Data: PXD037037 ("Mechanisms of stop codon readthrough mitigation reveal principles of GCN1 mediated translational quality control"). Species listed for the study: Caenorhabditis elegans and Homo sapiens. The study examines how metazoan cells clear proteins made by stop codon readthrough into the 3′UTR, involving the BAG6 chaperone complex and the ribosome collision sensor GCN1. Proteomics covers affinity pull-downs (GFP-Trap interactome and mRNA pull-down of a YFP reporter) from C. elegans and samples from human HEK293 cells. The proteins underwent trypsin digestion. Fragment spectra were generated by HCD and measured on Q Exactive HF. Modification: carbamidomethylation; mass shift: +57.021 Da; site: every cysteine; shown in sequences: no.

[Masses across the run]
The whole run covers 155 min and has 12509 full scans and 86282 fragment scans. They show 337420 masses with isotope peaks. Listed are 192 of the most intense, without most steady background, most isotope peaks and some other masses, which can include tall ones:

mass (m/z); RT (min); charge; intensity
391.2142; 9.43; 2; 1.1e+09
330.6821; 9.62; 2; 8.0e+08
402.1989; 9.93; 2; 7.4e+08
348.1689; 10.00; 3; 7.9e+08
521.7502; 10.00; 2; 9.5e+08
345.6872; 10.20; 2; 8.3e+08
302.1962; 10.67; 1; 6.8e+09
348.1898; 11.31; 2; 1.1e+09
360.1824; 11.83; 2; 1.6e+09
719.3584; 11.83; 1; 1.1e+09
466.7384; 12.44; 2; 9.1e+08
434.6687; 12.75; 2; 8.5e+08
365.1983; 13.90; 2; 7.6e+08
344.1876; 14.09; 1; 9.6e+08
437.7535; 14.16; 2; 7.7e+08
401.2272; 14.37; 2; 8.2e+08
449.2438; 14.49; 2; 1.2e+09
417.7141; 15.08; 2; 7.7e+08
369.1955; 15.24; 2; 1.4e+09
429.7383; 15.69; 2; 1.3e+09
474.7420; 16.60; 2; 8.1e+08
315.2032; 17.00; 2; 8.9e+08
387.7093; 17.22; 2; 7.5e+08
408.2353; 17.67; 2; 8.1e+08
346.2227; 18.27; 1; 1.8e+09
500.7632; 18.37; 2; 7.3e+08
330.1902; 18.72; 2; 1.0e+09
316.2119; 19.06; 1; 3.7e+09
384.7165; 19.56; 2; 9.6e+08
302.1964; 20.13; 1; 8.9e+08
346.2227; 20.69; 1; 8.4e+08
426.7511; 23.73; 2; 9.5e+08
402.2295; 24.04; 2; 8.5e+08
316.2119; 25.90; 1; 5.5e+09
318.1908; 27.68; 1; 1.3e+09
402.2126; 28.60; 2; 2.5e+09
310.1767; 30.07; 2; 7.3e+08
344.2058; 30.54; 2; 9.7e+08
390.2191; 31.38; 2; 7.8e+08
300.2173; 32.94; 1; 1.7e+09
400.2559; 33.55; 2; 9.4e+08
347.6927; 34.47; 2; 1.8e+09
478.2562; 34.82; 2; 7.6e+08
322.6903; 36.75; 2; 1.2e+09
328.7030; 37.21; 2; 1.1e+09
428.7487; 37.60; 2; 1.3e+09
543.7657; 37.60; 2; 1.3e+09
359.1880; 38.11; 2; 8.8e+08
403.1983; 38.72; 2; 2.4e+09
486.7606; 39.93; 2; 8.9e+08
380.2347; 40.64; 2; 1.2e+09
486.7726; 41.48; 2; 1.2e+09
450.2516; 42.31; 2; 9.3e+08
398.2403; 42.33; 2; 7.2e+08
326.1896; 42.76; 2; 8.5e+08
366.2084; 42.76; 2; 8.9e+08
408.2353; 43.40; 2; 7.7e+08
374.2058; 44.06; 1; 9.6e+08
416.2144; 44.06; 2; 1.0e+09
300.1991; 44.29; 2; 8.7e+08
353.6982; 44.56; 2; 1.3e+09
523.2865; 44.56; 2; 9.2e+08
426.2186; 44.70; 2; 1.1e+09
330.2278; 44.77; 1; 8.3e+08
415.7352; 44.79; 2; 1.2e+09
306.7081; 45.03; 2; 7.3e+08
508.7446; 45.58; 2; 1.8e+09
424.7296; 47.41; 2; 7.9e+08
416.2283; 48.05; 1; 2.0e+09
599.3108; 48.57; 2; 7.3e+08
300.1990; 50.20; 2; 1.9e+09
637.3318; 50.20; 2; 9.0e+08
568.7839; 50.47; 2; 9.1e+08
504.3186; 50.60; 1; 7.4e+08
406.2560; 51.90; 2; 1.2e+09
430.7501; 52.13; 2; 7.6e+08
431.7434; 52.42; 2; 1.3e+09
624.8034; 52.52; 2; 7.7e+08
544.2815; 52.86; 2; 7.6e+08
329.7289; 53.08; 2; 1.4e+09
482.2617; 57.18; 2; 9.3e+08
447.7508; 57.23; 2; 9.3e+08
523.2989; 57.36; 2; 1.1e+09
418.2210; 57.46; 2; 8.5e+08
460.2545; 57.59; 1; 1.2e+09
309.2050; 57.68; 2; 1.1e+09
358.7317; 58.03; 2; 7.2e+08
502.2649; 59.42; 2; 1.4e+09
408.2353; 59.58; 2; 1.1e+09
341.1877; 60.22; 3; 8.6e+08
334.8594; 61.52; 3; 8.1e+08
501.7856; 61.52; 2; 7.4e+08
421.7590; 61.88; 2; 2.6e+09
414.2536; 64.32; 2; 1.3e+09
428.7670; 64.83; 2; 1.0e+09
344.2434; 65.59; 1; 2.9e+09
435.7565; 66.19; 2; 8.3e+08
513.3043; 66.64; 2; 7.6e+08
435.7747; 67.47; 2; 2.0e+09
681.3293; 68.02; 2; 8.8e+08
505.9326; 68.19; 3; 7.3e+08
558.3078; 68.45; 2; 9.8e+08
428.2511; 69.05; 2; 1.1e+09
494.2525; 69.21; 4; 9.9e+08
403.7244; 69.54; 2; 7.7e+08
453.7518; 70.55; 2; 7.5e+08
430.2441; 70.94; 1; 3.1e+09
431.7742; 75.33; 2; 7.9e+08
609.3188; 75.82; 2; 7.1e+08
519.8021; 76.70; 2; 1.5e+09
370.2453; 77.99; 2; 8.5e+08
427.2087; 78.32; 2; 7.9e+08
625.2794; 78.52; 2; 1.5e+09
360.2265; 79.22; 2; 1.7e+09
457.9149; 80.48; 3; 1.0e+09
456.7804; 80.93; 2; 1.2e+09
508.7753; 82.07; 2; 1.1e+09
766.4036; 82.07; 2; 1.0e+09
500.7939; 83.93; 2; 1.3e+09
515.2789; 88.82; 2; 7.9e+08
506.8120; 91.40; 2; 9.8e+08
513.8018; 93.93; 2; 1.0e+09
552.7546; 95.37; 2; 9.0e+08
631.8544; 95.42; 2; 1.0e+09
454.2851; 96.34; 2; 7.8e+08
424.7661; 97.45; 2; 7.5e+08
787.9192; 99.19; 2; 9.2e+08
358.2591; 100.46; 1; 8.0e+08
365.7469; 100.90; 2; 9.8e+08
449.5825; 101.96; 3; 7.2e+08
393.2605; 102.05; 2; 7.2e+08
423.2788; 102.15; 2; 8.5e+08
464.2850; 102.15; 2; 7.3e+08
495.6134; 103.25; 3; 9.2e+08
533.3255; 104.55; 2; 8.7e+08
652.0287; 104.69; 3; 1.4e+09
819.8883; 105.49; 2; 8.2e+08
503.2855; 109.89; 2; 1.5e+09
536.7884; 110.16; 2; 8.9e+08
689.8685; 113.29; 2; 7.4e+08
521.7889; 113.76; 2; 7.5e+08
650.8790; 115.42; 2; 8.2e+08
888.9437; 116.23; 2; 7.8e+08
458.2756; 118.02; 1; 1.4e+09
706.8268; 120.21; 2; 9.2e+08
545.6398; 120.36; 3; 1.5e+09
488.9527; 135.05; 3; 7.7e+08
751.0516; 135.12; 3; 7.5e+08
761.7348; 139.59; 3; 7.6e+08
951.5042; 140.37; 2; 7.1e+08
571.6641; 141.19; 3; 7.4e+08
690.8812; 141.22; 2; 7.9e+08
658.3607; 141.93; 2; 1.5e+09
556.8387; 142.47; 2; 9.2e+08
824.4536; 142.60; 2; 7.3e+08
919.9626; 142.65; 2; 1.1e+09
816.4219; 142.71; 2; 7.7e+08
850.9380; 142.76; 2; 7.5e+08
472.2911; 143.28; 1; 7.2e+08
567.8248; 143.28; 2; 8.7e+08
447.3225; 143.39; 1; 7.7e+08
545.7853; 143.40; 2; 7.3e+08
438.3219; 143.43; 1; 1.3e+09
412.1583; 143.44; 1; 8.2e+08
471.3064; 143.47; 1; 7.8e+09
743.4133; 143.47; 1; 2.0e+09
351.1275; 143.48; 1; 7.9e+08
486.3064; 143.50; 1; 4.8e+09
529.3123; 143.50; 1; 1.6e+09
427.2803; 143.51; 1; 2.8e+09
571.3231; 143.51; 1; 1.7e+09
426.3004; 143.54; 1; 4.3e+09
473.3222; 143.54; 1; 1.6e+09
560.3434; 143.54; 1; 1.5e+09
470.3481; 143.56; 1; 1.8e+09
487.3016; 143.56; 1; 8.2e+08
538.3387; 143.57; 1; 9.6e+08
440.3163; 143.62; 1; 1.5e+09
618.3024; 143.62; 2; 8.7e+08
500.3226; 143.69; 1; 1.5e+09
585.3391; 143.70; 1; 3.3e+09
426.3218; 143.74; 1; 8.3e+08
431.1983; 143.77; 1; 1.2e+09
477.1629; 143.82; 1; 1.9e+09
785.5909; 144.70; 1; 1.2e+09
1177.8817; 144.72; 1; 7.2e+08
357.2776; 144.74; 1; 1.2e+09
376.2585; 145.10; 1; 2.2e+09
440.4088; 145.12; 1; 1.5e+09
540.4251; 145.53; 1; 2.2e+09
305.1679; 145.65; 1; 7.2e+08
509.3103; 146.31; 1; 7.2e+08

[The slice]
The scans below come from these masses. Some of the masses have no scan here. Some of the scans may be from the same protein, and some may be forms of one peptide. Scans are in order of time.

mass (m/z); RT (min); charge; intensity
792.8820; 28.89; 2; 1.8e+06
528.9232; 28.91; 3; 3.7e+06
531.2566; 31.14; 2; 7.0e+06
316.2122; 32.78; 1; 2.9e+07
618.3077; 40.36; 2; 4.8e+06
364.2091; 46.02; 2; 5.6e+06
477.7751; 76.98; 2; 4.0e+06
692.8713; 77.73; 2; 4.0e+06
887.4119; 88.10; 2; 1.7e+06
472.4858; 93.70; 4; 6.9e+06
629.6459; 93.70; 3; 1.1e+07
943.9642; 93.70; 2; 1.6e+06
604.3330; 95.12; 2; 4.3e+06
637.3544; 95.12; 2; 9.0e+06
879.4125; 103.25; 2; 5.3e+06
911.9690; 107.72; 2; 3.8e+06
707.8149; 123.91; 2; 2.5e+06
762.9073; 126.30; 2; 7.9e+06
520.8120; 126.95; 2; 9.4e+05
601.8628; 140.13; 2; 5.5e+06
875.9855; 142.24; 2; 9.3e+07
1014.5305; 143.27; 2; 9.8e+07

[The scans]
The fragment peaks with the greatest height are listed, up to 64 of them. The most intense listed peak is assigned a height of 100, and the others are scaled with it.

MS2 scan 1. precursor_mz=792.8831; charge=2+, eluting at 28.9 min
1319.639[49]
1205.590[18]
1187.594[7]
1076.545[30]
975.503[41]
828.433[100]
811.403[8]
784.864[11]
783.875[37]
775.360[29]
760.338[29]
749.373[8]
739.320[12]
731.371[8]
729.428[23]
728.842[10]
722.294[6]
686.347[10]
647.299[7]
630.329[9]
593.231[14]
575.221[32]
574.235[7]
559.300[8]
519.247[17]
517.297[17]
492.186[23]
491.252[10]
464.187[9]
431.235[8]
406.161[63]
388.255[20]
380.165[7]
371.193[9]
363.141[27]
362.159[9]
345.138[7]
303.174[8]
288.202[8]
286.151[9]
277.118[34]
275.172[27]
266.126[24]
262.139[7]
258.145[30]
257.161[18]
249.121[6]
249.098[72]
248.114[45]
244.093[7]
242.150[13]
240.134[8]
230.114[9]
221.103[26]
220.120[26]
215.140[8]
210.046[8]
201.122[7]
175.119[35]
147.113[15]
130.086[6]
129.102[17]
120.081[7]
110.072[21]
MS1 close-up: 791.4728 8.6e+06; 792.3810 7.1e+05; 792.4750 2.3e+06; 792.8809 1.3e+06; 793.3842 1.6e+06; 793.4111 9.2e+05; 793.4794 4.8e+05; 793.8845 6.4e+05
Marked peaks: y(1) 175.119 | y(2) 303.174 | y(3) 431.235 | y(4) 559.300 | y(5) 630.329 | y(6) 731.371 | y(7) 828.433 | y(8) 975.503 | y(9) 1076.545 | y(10) 1205.590 | y(11) 1319.639 | y(12) 2+ 728.842 | b(2) 266.126 | b(3) 380.165 | y(2)-NH3 286.151 | y(7)-NH3 811.403 | y(10)-H2O 1187.594 | b(2)-H2O 248.114 | b(2)-NH3 249.098 | b(3)-H2O 362.159 | b(3)-NH3 363.141 | b(4)-NH3 492.186 | b(5)-NH3 593.231 | b(6)-H2O 739.320 | p-H2O 2+ 783.875 | internal NE 244.093 | internal TF 249.121 | internal NET 345.138 | H immonium 110.072 | F immonium 120.081
Proposed peptide: QHNETFPTAQQQR
Reliability: 0.99
Could also be: -

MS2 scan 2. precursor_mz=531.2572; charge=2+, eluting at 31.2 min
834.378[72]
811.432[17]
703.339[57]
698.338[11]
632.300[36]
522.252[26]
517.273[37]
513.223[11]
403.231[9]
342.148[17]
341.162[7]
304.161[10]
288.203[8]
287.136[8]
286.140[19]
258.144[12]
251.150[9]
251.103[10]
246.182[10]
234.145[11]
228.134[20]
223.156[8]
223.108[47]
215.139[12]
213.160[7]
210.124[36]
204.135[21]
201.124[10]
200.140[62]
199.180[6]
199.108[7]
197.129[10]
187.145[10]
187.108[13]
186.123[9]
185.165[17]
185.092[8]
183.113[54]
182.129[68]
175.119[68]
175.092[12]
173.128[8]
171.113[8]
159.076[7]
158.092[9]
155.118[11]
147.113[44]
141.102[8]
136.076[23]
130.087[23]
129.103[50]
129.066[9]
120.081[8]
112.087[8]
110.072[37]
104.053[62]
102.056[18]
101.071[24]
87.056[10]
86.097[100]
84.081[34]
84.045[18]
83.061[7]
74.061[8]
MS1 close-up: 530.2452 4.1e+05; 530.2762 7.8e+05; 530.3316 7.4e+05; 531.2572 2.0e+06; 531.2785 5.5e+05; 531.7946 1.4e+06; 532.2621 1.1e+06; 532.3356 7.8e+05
Marked peaks: y(1) 175.119 | y(2) 304.161 | y(3) 403.231 | y(4) 517.273 | y(5) 632.300 | y(6) 703.339 | y(7) 834.378 | b(2) 228.134 | y(1)-NH3 158.092 | y(2)-NH3 287.136 | b(2)-H2O 210.124 | b(3)-H2O 341.162 | b(3)-NH3 342.148 | a(1) 101.071 | a(2) 200.140 | p-H2O 2+ 522.252 | E-H2O immonium 84.045 | N immonium 87.056 | E immonium 102.056 | M immonium 104.053 | R-NH3 immonium 112.087
Proposed peptide: QVMADNVER
Reliability: 0.99
Could also be: -

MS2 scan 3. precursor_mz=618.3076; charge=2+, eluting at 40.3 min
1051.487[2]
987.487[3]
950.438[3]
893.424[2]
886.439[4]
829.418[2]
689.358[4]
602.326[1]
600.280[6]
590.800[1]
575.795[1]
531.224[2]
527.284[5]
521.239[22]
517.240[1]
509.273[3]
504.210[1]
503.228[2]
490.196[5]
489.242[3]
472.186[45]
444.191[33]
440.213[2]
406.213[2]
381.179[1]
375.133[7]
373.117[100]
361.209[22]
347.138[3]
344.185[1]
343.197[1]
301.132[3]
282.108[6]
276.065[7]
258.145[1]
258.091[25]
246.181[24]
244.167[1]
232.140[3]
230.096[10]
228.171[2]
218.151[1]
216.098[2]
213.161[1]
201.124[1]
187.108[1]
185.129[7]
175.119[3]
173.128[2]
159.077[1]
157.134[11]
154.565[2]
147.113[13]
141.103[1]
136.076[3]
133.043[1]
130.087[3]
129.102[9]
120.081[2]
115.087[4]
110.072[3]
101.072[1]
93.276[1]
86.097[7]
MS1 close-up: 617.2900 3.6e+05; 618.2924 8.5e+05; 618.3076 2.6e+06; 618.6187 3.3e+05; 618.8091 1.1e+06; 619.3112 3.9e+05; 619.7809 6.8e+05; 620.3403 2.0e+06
Marked peaks: y(1) 175.119 | y(2) 232.140 | y(4) 489.242 | y(5) 602.326 | y(6) 689.358 | y(9) 950.438 | y(10) 1051.487 | b(2) 185.129 | b(4) 343.197 | y(8)-CH4SO 829.418 | y(9)-CH4SO 886.439 | y(10)-CH4SO 987.487 | y(10)-H2O 2+ 517.240 | a(2) 157.134 | L/I immonium 86.097 | Q immonium 101.072
Proposed peptide: ALTGGM[Oxidation]SLQEGR
Reliability: 0.90
Could also be: -

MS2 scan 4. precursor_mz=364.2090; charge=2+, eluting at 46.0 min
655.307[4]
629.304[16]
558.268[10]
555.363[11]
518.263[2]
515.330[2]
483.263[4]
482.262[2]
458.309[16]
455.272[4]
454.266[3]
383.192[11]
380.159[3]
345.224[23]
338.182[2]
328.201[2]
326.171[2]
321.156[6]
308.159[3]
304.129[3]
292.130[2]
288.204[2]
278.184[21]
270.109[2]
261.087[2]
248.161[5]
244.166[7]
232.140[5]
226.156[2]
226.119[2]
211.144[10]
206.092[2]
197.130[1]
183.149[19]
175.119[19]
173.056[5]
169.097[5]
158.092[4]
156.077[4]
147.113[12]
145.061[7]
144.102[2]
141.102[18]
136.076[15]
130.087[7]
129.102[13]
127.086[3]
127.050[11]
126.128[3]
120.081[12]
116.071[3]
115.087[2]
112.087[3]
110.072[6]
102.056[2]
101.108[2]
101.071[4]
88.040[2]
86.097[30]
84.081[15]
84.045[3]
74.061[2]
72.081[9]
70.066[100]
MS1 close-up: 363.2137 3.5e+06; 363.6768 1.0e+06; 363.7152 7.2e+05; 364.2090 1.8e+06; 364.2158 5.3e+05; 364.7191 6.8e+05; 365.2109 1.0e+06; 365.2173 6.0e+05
Marked peaks: y(1) 175.119 | y(2) 232.140 | y(3) 345.224 | y(4) 458.309 | y(5) 555.363 | y(5) 2+ 278.184 | b(2) 173.056 | b(3) 270.109 | b(4) 383.192 | y(1)-NH3 158.092 | y(3)-NH3 328.201 | a(2) 145.061 | internal PL-CO 183.149 | internal PL 211.144 | internal DPL 326.171 | P immonium 70.066 | L/I immonium 86.097 | D immonium 88.040 | R-NH3 immonium 112.087
Proposed peptide: GDPLLGR
Reliability: 0.70
Could also be: another sequence or form 0.30

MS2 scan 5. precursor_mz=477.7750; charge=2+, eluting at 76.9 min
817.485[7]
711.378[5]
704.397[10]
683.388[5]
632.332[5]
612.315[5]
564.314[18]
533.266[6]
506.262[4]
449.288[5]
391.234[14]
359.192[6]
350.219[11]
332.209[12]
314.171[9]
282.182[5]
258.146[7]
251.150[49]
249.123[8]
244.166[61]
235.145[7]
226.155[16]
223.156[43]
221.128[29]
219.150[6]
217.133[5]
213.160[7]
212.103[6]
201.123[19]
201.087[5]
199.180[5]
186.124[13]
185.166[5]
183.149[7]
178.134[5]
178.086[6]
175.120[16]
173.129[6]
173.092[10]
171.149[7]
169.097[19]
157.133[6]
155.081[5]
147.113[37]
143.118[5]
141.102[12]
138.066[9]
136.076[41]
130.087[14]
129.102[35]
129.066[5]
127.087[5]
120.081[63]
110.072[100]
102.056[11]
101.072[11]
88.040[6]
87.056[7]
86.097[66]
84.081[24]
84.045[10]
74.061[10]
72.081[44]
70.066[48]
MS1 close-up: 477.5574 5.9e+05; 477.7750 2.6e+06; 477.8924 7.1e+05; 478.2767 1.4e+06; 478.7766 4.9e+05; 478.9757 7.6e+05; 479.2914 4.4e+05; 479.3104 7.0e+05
Marked peaks: y(1) 147.113 | y(2) 244.166 | y(3) 391.234 | y(4) 506.262 | y(6) 704.397 | y(7) 817.485 | b(2) 251.150 | b(3) 350.219 | b(4) 449.288 | b(5) 564.314 | b(6) 711.378 | y(1)-H2O 129.102 | y(1)-NH3 130.087 | y(2)-H2O 226.155 | b(3)-H2O 332.209 | a(2) 223.156 | a(6) 683.388 | internal LV-CO 185.166 | internal LV 213.160 | internal VVD 314.171 | P immonium 70.066 | V immonium 72.081 | K-NH3 immonium 84.081 | L/I immonium 86.097 | D immonium 88.040 | H immonium 110.072 | F immonium 120.081
Proposed peptide: HLVVDFPK
Reliability: 0.99
Could also be: -

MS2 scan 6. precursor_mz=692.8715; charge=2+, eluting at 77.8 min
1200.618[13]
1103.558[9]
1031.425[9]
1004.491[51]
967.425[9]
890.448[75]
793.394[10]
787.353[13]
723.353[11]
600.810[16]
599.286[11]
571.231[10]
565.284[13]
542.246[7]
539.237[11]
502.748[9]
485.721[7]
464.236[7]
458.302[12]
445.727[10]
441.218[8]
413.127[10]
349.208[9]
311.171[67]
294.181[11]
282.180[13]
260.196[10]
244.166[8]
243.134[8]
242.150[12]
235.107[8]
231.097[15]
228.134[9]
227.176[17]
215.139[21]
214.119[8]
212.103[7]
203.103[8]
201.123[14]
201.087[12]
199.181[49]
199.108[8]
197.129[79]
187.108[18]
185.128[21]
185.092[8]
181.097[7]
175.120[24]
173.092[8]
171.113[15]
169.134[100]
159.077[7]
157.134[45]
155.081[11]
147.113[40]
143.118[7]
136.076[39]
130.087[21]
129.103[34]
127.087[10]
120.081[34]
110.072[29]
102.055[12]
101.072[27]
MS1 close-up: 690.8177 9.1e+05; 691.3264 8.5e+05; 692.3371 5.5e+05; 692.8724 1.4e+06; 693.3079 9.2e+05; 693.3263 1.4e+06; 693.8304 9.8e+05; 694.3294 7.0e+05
Marked peaks: y(1) 147.113 | y(3) 349.208 | y(4) 464.236 | y(5) 565.284 | y(7) 793.394 | y(8) 890.448 | y(8) 2+ 445.727 | y(9) 1004.491 | y(9) 2+ 502.748 | y(10) 1103.558 | y(11) 1200.618 | y(11) 2+ 600.810 | b(2) 185.128 | b(3) 282.180 | y(1)-H2O 129.103 | y(1)-NH3 130.087 | a(2) 157.134 | internal PVN 311.171 | internal PVETD 542.246 | E immonium 102.055
Proposed peptide: ALPVNPVETDTTK
Reliability: 0.99
Could also be: -

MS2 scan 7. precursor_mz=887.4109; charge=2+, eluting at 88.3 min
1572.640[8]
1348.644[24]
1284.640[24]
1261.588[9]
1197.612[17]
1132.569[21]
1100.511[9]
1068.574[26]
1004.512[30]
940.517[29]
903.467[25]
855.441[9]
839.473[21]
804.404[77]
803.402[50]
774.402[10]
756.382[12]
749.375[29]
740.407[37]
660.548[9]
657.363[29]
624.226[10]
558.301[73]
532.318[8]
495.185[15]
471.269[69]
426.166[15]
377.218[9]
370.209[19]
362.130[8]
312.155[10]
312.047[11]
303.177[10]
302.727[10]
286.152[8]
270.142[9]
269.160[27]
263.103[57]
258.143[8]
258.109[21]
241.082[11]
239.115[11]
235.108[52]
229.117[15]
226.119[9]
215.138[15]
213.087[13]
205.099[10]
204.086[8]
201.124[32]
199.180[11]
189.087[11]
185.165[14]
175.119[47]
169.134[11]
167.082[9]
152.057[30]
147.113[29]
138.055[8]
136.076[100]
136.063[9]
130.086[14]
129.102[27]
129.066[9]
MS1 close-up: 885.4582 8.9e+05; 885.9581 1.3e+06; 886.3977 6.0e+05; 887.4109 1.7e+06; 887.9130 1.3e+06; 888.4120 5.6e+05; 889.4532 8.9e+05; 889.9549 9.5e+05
Marked peaks: y(1) 175.119 | y(2) 303.177 | y(4) 471.269 | y(5) 558.301 | y(6) 657.363 | y(7) 804.404 | y(8) 903.467 | y(9) 1004.512 | y(10) 1132.569 | y(12) 1348.644 | b(2) 263.103 | b(3) 426.166 | y(2)-NH3 286.152 | y(7)-CH4SO 740.407 | y(8)-CH4SO 839.473 | y(9)-CH4SO 940.517 | y(10)-CH4SO 1068.574 | b(4)-H2O 495.185 | b(5)-H2O 624.226 | a(2) 235.108 | internal TV 201.124 | internal EQ 258.109 | Y immonium 136.076
Proposed peptide: DFYSEQTVM[Oxidation]VSPAQR
Reliability: 0.99
Could also be: -

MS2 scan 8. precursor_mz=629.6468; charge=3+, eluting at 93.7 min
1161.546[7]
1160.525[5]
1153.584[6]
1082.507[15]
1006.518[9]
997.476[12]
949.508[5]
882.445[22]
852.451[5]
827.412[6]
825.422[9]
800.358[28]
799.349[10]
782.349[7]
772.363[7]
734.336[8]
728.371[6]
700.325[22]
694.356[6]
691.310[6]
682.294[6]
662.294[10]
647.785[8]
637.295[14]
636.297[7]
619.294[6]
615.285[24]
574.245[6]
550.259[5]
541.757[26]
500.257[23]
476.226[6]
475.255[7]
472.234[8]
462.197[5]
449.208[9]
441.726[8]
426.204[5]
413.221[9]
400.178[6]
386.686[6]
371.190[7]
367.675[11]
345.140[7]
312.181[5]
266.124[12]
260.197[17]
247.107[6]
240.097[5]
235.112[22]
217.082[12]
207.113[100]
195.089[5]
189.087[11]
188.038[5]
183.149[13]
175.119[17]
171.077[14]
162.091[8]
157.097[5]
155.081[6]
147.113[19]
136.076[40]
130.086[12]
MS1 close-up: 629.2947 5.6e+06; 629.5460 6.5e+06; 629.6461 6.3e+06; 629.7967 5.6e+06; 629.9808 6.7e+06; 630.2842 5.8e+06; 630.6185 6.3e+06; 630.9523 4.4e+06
Marked peaks: y(1) 147.113 | y(2) 260.197 | y(8) 852.451 | y(9) 949.508 | y(9) 2+ 475.255 | y(10) 1006.518 | y(11) 1153.584 | y(13) 2+ 694.356 | b(2) 235.112 | b(7) 734.336 | b(7) 2+ 367.675 | b(13) 2+ 647.785 | b(14) 2+ 691.310 | y(1)-NH3 130.086 | b(14)-H2O 2+ 682.294 | a(2) 207.113 | internal AGH 266.124
Proposed peptide: SFAGHPHFGPGSDSFVIK
Reliability: 0.99
Could also be: -
Looks chimeric with: SPSHLDYPISEQYDGPLDSTHR (4+), giving y(1) 175.119 | y(2) 312.181 | y(4) 500.257 | y(5) 615.285 | b(6) 637.295 | y(6) 728.371 | b(7) 800.358 | y(7) 825.422 | y(8) 882.445 | y(9) 997.476

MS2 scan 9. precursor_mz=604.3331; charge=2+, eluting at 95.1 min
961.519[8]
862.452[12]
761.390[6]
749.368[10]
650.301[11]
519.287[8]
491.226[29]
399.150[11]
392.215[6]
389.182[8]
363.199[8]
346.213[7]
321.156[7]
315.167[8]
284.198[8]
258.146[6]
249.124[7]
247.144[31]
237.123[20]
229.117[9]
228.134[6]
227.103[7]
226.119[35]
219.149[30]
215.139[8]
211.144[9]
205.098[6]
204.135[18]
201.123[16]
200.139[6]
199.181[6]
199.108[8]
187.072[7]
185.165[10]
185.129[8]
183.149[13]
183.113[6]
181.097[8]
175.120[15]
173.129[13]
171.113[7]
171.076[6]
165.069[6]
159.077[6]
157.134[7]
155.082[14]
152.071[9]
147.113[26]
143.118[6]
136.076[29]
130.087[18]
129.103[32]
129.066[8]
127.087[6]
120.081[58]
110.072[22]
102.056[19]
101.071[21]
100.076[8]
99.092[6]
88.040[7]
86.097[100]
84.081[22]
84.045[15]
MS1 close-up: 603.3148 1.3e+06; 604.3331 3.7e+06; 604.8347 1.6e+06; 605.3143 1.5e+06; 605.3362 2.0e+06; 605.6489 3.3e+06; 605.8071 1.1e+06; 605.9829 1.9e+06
Marked peaks: y(1) 147.113 | y(2) 204.135 | y(4) 392.215 | y(6) 650.301 | y(7) 749.368 | y(8) 862.452 | y(9) 961.519 | b(2) 247.144 | b(3) 346.213 | y(1)-H2O 129.103 | y(1)-NH3 130.087 | a(2) 219.149 | E-H2O immonium 84.045 | K-NH3 immonium 84.081 | L/I immonium 86.097 | E immonium 102.056 | F immonium 120.081
Proposed peptide: VFVLVEESTGK
Reliability: 0.99
Could also be: -

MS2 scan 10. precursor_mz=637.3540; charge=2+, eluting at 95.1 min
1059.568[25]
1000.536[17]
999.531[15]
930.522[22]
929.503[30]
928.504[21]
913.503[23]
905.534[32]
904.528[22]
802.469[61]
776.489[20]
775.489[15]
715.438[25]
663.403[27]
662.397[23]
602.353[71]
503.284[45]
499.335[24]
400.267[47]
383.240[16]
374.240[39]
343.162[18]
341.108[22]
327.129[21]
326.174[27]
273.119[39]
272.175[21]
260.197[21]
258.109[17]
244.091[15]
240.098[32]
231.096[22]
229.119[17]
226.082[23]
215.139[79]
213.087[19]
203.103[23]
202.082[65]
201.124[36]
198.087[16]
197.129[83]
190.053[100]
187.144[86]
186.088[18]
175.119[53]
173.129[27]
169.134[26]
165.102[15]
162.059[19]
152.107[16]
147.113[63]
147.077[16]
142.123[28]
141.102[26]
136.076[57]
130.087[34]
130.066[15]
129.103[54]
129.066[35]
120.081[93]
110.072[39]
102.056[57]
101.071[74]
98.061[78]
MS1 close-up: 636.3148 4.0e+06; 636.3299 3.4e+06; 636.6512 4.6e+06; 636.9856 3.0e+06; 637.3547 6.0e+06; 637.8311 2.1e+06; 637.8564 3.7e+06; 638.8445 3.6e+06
Marked peaks: y(1) 147.113 | y(2) 260.197 | y(3) 374.240 | y(4) 503.284 | y(5) 602.353 | y(6) 715.438 | y(7) 802.469 | y(8) 930.522 | y(9) 1059.568 | b(2) 215.139 | y(1)-H2O 129.103 | y(1)-NH3 130.087 | y(8)-NH3 913.503 | b(2)-H2O 197.129 | b(3)-H2O 326.174 | a(2) 187.144 | internal VEN 343.162 | Q immonium 101.071 | E immonium 102.056
Proposed peptide: LTEQSIVENLK
Reliability: 0.99
Could also be: -

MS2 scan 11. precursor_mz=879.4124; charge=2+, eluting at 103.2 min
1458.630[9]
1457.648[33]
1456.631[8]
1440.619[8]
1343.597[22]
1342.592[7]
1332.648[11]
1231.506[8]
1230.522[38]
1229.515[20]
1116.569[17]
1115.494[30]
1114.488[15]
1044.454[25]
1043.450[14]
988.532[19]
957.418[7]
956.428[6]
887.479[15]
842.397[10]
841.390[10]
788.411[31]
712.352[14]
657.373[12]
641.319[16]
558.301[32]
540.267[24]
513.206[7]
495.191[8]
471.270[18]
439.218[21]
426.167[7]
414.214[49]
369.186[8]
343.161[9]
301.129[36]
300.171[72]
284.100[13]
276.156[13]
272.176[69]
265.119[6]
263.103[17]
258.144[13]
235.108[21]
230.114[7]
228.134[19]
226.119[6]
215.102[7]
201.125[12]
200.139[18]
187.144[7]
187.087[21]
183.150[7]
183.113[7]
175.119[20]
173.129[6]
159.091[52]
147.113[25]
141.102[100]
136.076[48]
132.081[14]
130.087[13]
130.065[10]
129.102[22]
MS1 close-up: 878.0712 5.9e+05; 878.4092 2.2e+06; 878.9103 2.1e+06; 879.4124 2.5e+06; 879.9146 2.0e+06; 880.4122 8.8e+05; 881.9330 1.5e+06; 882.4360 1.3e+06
Compared with scan 7, the neutral mass is about 16.00 Da lighter. The peaks in common include scan 7's b(2), b(3), y(1), y(4), y(5) and y(6). Shifted by that mass: that scan's y(7) to 788.411, y(8) to 887.479, y(9) to 988.532, y(12) to 1332.648.
Marked peaks: y(1) 175.119 | y(4) 471.270 | y(5) 558.301 | y(6) 657.373 | y(7) 788.411 | y(8) 887.479 | y(9) 988.532 | y(12) 1332.648 | b(2) 263.103 | b(3) 426.167 | b(4) 513.206 | b(4)-H2O 495.191 | a(2) 235.108 | Y immonium 136.076
Proposed peptide: DFYSEQTVMVSPAQR
Reliability: 0.99
Could also be: -
Looks chimeric with: IWNLDASDEATTYEK (2+), giving y(1) 147.113 | y(2) 276.156 | b(2) 300.171 | b(3) 414.214 | y(3) 439.218 | y(4) 540.267 | y(5) 641.319 | y(6) 712.352 | y(8) 956.428 | y(9) 1043.450 | y(10) 1114.488 | y(11) 1229.515

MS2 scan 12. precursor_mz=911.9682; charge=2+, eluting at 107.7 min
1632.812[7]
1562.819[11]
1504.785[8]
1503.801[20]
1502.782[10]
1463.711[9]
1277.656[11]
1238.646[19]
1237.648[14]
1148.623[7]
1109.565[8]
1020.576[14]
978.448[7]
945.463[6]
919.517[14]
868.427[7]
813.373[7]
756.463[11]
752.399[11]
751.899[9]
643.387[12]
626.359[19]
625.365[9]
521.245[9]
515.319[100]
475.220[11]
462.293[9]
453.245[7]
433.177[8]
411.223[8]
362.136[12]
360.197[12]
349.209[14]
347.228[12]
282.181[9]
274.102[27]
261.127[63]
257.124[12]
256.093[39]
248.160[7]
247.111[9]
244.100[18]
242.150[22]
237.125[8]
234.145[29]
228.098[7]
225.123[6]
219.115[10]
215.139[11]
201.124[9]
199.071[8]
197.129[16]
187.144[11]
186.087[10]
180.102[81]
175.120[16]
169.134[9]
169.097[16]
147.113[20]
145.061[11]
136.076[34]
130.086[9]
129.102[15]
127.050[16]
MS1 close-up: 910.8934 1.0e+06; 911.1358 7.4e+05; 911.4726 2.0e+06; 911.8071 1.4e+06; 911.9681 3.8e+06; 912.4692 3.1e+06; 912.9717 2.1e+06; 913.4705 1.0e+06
Marked peaks: y(1) 147.113 | y(2) 234.145 | y(3) 347.228 | y(5) 515.319 | y(6) 643.387 | y(7) 756.463 | y(8) 919.517 | y(9) 1020.576 | y(10) 1148.623 | y(11) 1277.656 | y(13) 1463.711 | y(14) 1562.819 | b(2) 261.127 | b(3) 360.197 | b(4) 475.220 | y(1)-H2O 129.102 | y(1)-NH3 130.086 | y(6)-H2O 625.365 | y(6)-NH3 626.359 | b(2)-CH4SO 197.129 | b(4)-CH4SO 411.223 | internal PA 169.097 | internal IS 201.124 | internal M[Oxidation]V-CO 219.115 | internal LQ 242.150 | internal M[Oxidation]V 247.111 | internal PAI 282.181 | internal M[Oxidation]VD 362.136 | internal M[Oxidation]VDA 433.177 | Y immonium 136.076
Proposed peptide: IM[Oxidation]VDAEQTYLQPAISK
Reliability: 0.99
Could also be: -

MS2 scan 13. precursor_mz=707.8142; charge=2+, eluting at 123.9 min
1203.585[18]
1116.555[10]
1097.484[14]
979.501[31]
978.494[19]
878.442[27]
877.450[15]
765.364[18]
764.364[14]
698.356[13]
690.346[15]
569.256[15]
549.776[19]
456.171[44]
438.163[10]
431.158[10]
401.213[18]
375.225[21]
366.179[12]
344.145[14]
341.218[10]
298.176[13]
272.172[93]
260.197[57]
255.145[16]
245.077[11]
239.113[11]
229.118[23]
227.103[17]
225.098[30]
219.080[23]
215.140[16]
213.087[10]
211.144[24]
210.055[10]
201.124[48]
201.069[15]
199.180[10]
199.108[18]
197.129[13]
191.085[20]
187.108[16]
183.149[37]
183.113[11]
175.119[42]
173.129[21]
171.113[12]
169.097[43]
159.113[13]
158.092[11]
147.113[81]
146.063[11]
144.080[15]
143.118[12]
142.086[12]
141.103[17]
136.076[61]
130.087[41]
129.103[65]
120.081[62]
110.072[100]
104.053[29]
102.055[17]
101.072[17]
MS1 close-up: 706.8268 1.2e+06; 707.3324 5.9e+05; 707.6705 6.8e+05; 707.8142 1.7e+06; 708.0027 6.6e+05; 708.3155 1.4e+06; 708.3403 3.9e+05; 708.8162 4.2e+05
Marked peaks: y(1) 147.113 | y(2) 260.197 | y(3) 375.225 | y(5) 690.346 | y(8) 1097.484 | b(2) 219.080 | y(1)-H2O 129.103 | y(1)-NH3 130.087 | b(2)-H2O 201.069 | a(2) 191.085 | internal VDE 344.145 | internal WED 431.158 | E immonium 102.055 | M immonium 104.053 | Y immonium 136.076
Proposed peptide: MSVDEYWEDIK
Reliability: 0.99
Could also be: -

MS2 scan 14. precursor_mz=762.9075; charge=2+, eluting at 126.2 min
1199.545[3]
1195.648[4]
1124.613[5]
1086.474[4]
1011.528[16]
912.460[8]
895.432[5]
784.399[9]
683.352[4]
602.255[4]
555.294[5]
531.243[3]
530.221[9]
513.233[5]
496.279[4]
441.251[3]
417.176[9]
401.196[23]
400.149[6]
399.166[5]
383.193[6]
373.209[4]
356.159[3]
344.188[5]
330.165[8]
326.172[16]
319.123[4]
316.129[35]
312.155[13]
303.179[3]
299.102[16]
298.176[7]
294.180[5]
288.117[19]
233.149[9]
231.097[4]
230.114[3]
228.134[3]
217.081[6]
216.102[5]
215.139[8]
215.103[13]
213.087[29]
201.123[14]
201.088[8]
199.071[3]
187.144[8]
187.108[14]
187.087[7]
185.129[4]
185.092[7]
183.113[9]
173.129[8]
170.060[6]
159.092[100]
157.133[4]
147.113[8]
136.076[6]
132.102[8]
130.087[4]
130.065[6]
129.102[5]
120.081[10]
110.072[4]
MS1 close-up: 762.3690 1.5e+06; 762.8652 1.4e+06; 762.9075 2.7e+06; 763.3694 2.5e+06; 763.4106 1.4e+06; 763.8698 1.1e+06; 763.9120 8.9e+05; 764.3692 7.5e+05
Marked peaks: y(1) 147.113 | y(2) 294.180 | y(3) 441.251 | y(4) 555.294 | y(5) 683.352 | y(6) 784.399 | y(7) 912.460 | y(8) 1011.528 | y(9) 1124.613 | y(10) 1195.648 | b(2) 201.123 | b(3) 330.165 | y(1)-H2O 129.102 | y(1)-NH3 130.087 | y(7)-NH3 895.432 | b(2)-H2O 183.113 | b(3)-H2O 312.155 | b(4)-H2O 383.193 | b(5)-H2O 496.279 | a(2) 173.129 | internal SEA 288.117 | F immonium 120.081
Proposed peptide: LSEAIVQTQNFFK
Reliability: 0.99
Could also be: -

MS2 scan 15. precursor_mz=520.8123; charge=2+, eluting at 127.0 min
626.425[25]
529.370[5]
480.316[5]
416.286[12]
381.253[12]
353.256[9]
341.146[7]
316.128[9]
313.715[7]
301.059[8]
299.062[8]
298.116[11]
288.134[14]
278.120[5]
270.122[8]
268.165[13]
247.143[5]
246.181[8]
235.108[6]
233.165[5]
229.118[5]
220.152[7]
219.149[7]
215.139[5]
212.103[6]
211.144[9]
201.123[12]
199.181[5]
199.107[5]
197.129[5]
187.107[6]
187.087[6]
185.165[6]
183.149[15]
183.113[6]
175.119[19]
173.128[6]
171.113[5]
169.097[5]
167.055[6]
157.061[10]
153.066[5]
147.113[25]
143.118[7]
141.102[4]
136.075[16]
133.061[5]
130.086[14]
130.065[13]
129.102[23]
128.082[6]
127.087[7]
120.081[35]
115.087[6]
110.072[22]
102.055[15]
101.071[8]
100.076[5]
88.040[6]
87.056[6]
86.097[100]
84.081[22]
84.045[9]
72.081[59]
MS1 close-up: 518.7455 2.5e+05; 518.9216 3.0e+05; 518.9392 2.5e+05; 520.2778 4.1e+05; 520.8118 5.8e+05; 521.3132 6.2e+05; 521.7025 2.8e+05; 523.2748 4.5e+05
Marked peaks: y(1) 147.113 | y(2) 246.181 | y(4) 416.286 | y(5) 529.370 | y(6) 626.425 | y(6) 2+ 313.715 | b(2) 316.128 | y(1)-H2O 129.102 | y(1)-NH3 130.086 | b(2)-H2O 298.116 | a(1) 102.055 | a(2) 288.134 | internal IG-CO 143.118 | internal IG 171.113 | internal PI-CO 183.149 | internal VP 197.129 | internal PI 211.144 | internal PIG 268.165 | internal PIGIV 480.316 | V immonium 72.081 | E-H2O immonium 84.045 | K-NH3 immonium 84.081 | L/I immonium 86.097
Proposed peptide: EWVPIGIVK
Reliability: 0.99
Could also be: -

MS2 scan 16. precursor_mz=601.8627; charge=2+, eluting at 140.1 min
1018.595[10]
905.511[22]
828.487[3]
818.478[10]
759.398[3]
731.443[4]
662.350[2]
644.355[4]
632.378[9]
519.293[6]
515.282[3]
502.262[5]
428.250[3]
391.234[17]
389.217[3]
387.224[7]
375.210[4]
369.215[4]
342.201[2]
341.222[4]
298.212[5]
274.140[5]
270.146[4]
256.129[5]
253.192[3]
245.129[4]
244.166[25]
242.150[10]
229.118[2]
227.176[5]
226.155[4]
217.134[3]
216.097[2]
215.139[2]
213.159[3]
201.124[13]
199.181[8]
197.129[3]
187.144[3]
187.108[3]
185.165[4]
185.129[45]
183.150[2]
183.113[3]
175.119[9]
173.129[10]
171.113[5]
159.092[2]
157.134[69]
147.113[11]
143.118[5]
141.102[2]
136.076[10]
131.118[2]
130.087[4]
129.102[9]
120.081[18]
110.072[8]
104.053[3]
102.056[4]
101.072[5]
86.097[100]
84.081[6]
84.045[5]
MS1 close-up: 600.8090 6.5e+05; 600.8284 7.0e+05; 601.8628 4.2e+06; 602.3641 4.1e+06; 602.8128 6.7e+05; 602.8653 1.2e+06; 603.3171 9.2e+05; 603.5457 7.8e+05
Marked peaks: y(1) 147.113 | y(2) 244.166 | y(3) 391.234 | y(4) 519.293 | y(5) 632.378 | y(6) 731.443 | y(7) 818.478 | y(8) 905.511 | y(9) 1018.595 | b(2) 185.129 | b(3) 298.212 | y(1)-H2O 129.102 | y(1)-NH3 130.087 | y(2)-H2O 226.155 | y(4)-NH3 502.262 | a(2) 157.134 | internal IS-CO 173.129 | internal IS-H2O 183.113 | internal VL-CO 185.165 | internal SV 187.108 | internal II-CO 199.181 | internal IS 201.124 | internal VL 213.159 | internal FP-CO 217.134 | internal II 227.176 | internal LQ 242.150 | internal FP 245.129 | internal SSV-H2O 256.129 | internal SSV 274.140 | internal ISSV 387.224 | internal LQF 389.217 | internal SVLQ 428.250 | Q-NH3 immonium 84.045 | K-NH3 immonium 84.081 | L/I immonium 86.097 | Q immonium 101.072 | F immonium 120.081
Proposed peptide: AIISSVLQFPK
Reliability: 0.99
Could also be: -

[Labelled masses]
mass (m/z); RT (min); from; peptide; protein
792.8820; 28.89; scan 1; QHNETFPTAQQQR; vamp-7
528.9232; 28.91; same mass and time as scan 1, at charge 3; QHNETFPTAQQQR; vamp-7
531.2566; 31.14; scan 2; QVMADNVER; vamp-7
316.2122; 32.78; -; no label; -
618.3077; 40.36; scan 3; ALTGGM[Oxidation]SLQEGR; prdh-1
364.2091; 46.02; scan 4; GDPLLGR (uncertain); smgl-1, if the peptide is right
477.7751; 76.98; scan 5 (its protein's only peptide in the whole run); HLVVDFPK; tol-1 (rests on one peptide)
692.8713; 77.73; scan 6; ALPVNPVETDTTK; div-1
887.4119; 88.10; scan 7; DFYSEQTVM[Oxidation]VSPAQR; smgl-1
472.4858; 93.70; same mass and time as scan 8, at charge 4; SFAGHPHFGPGSDSFVIK; hum-1
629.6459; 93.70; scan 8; SFAGHPHFGPGSDSFVIK; hum-1
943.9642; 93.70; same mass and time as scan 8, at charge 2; SFAGHPHFGPGSDSFVIK; hum-1
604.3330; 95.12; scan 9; VFVLVEESTGK; MOSC domain-containing protein (P91321)
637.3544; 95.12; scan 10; LTEQSIVENLK; hum-1
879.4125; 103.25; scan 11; DFYSEQTVMVSPAQR; smgl-1
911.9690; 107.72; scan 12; IM[Oxidation]VDAEQTYLQPAISK; prdh-1
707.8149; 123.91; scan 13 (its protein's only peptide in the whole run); MSVDEYWEDIK; F42H10.2 (rests on one peptide)
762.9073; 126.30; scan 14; LSEAIVQTQNFFK; prdh-1
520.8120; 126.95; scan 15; EWVPIGIVK; MOSC domain-containing protein (P91321)
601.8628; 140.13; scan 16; AIISSVLQFPK; smgl-1
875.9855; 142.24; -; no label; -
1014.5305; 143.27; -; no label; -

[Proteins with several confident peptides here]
- Scans 1 and 2: 2 peptides of V-SNARE coiled-coil homology domain-containing protein (vamp-7, Q95XH1). These scans cover residues 159-171 and 184-192 of its 261 residues.
- Scans 3, 12 and 14: 3 peptides of Proline dehydrogenase 1, mitochondrial (prdh-1, O45228). These scans cover residues 262-286 and 388-403 of its 616 residues.
- Scans 7, 11 and 16: 2 peptides of Neuroblastoma-amplified sequence (smgl-1, P90841). These scans cover residues 370-384 and 1482-1492 of its 1615 residues. Scan 4 may belong here too.
- Scans 8 and 10: 2 peptides of Unconventional myosin-Ie (hum-1, Q19901). These scans cover residues 25-35 and 486-503 of its 1100 residues.
- Scans 9 and 15: 2 peptides of MOSC domain-containing protein (CELE_F53E10.1, P91321). These scans cover residues 38-46 and 80-90 of its 339 residues.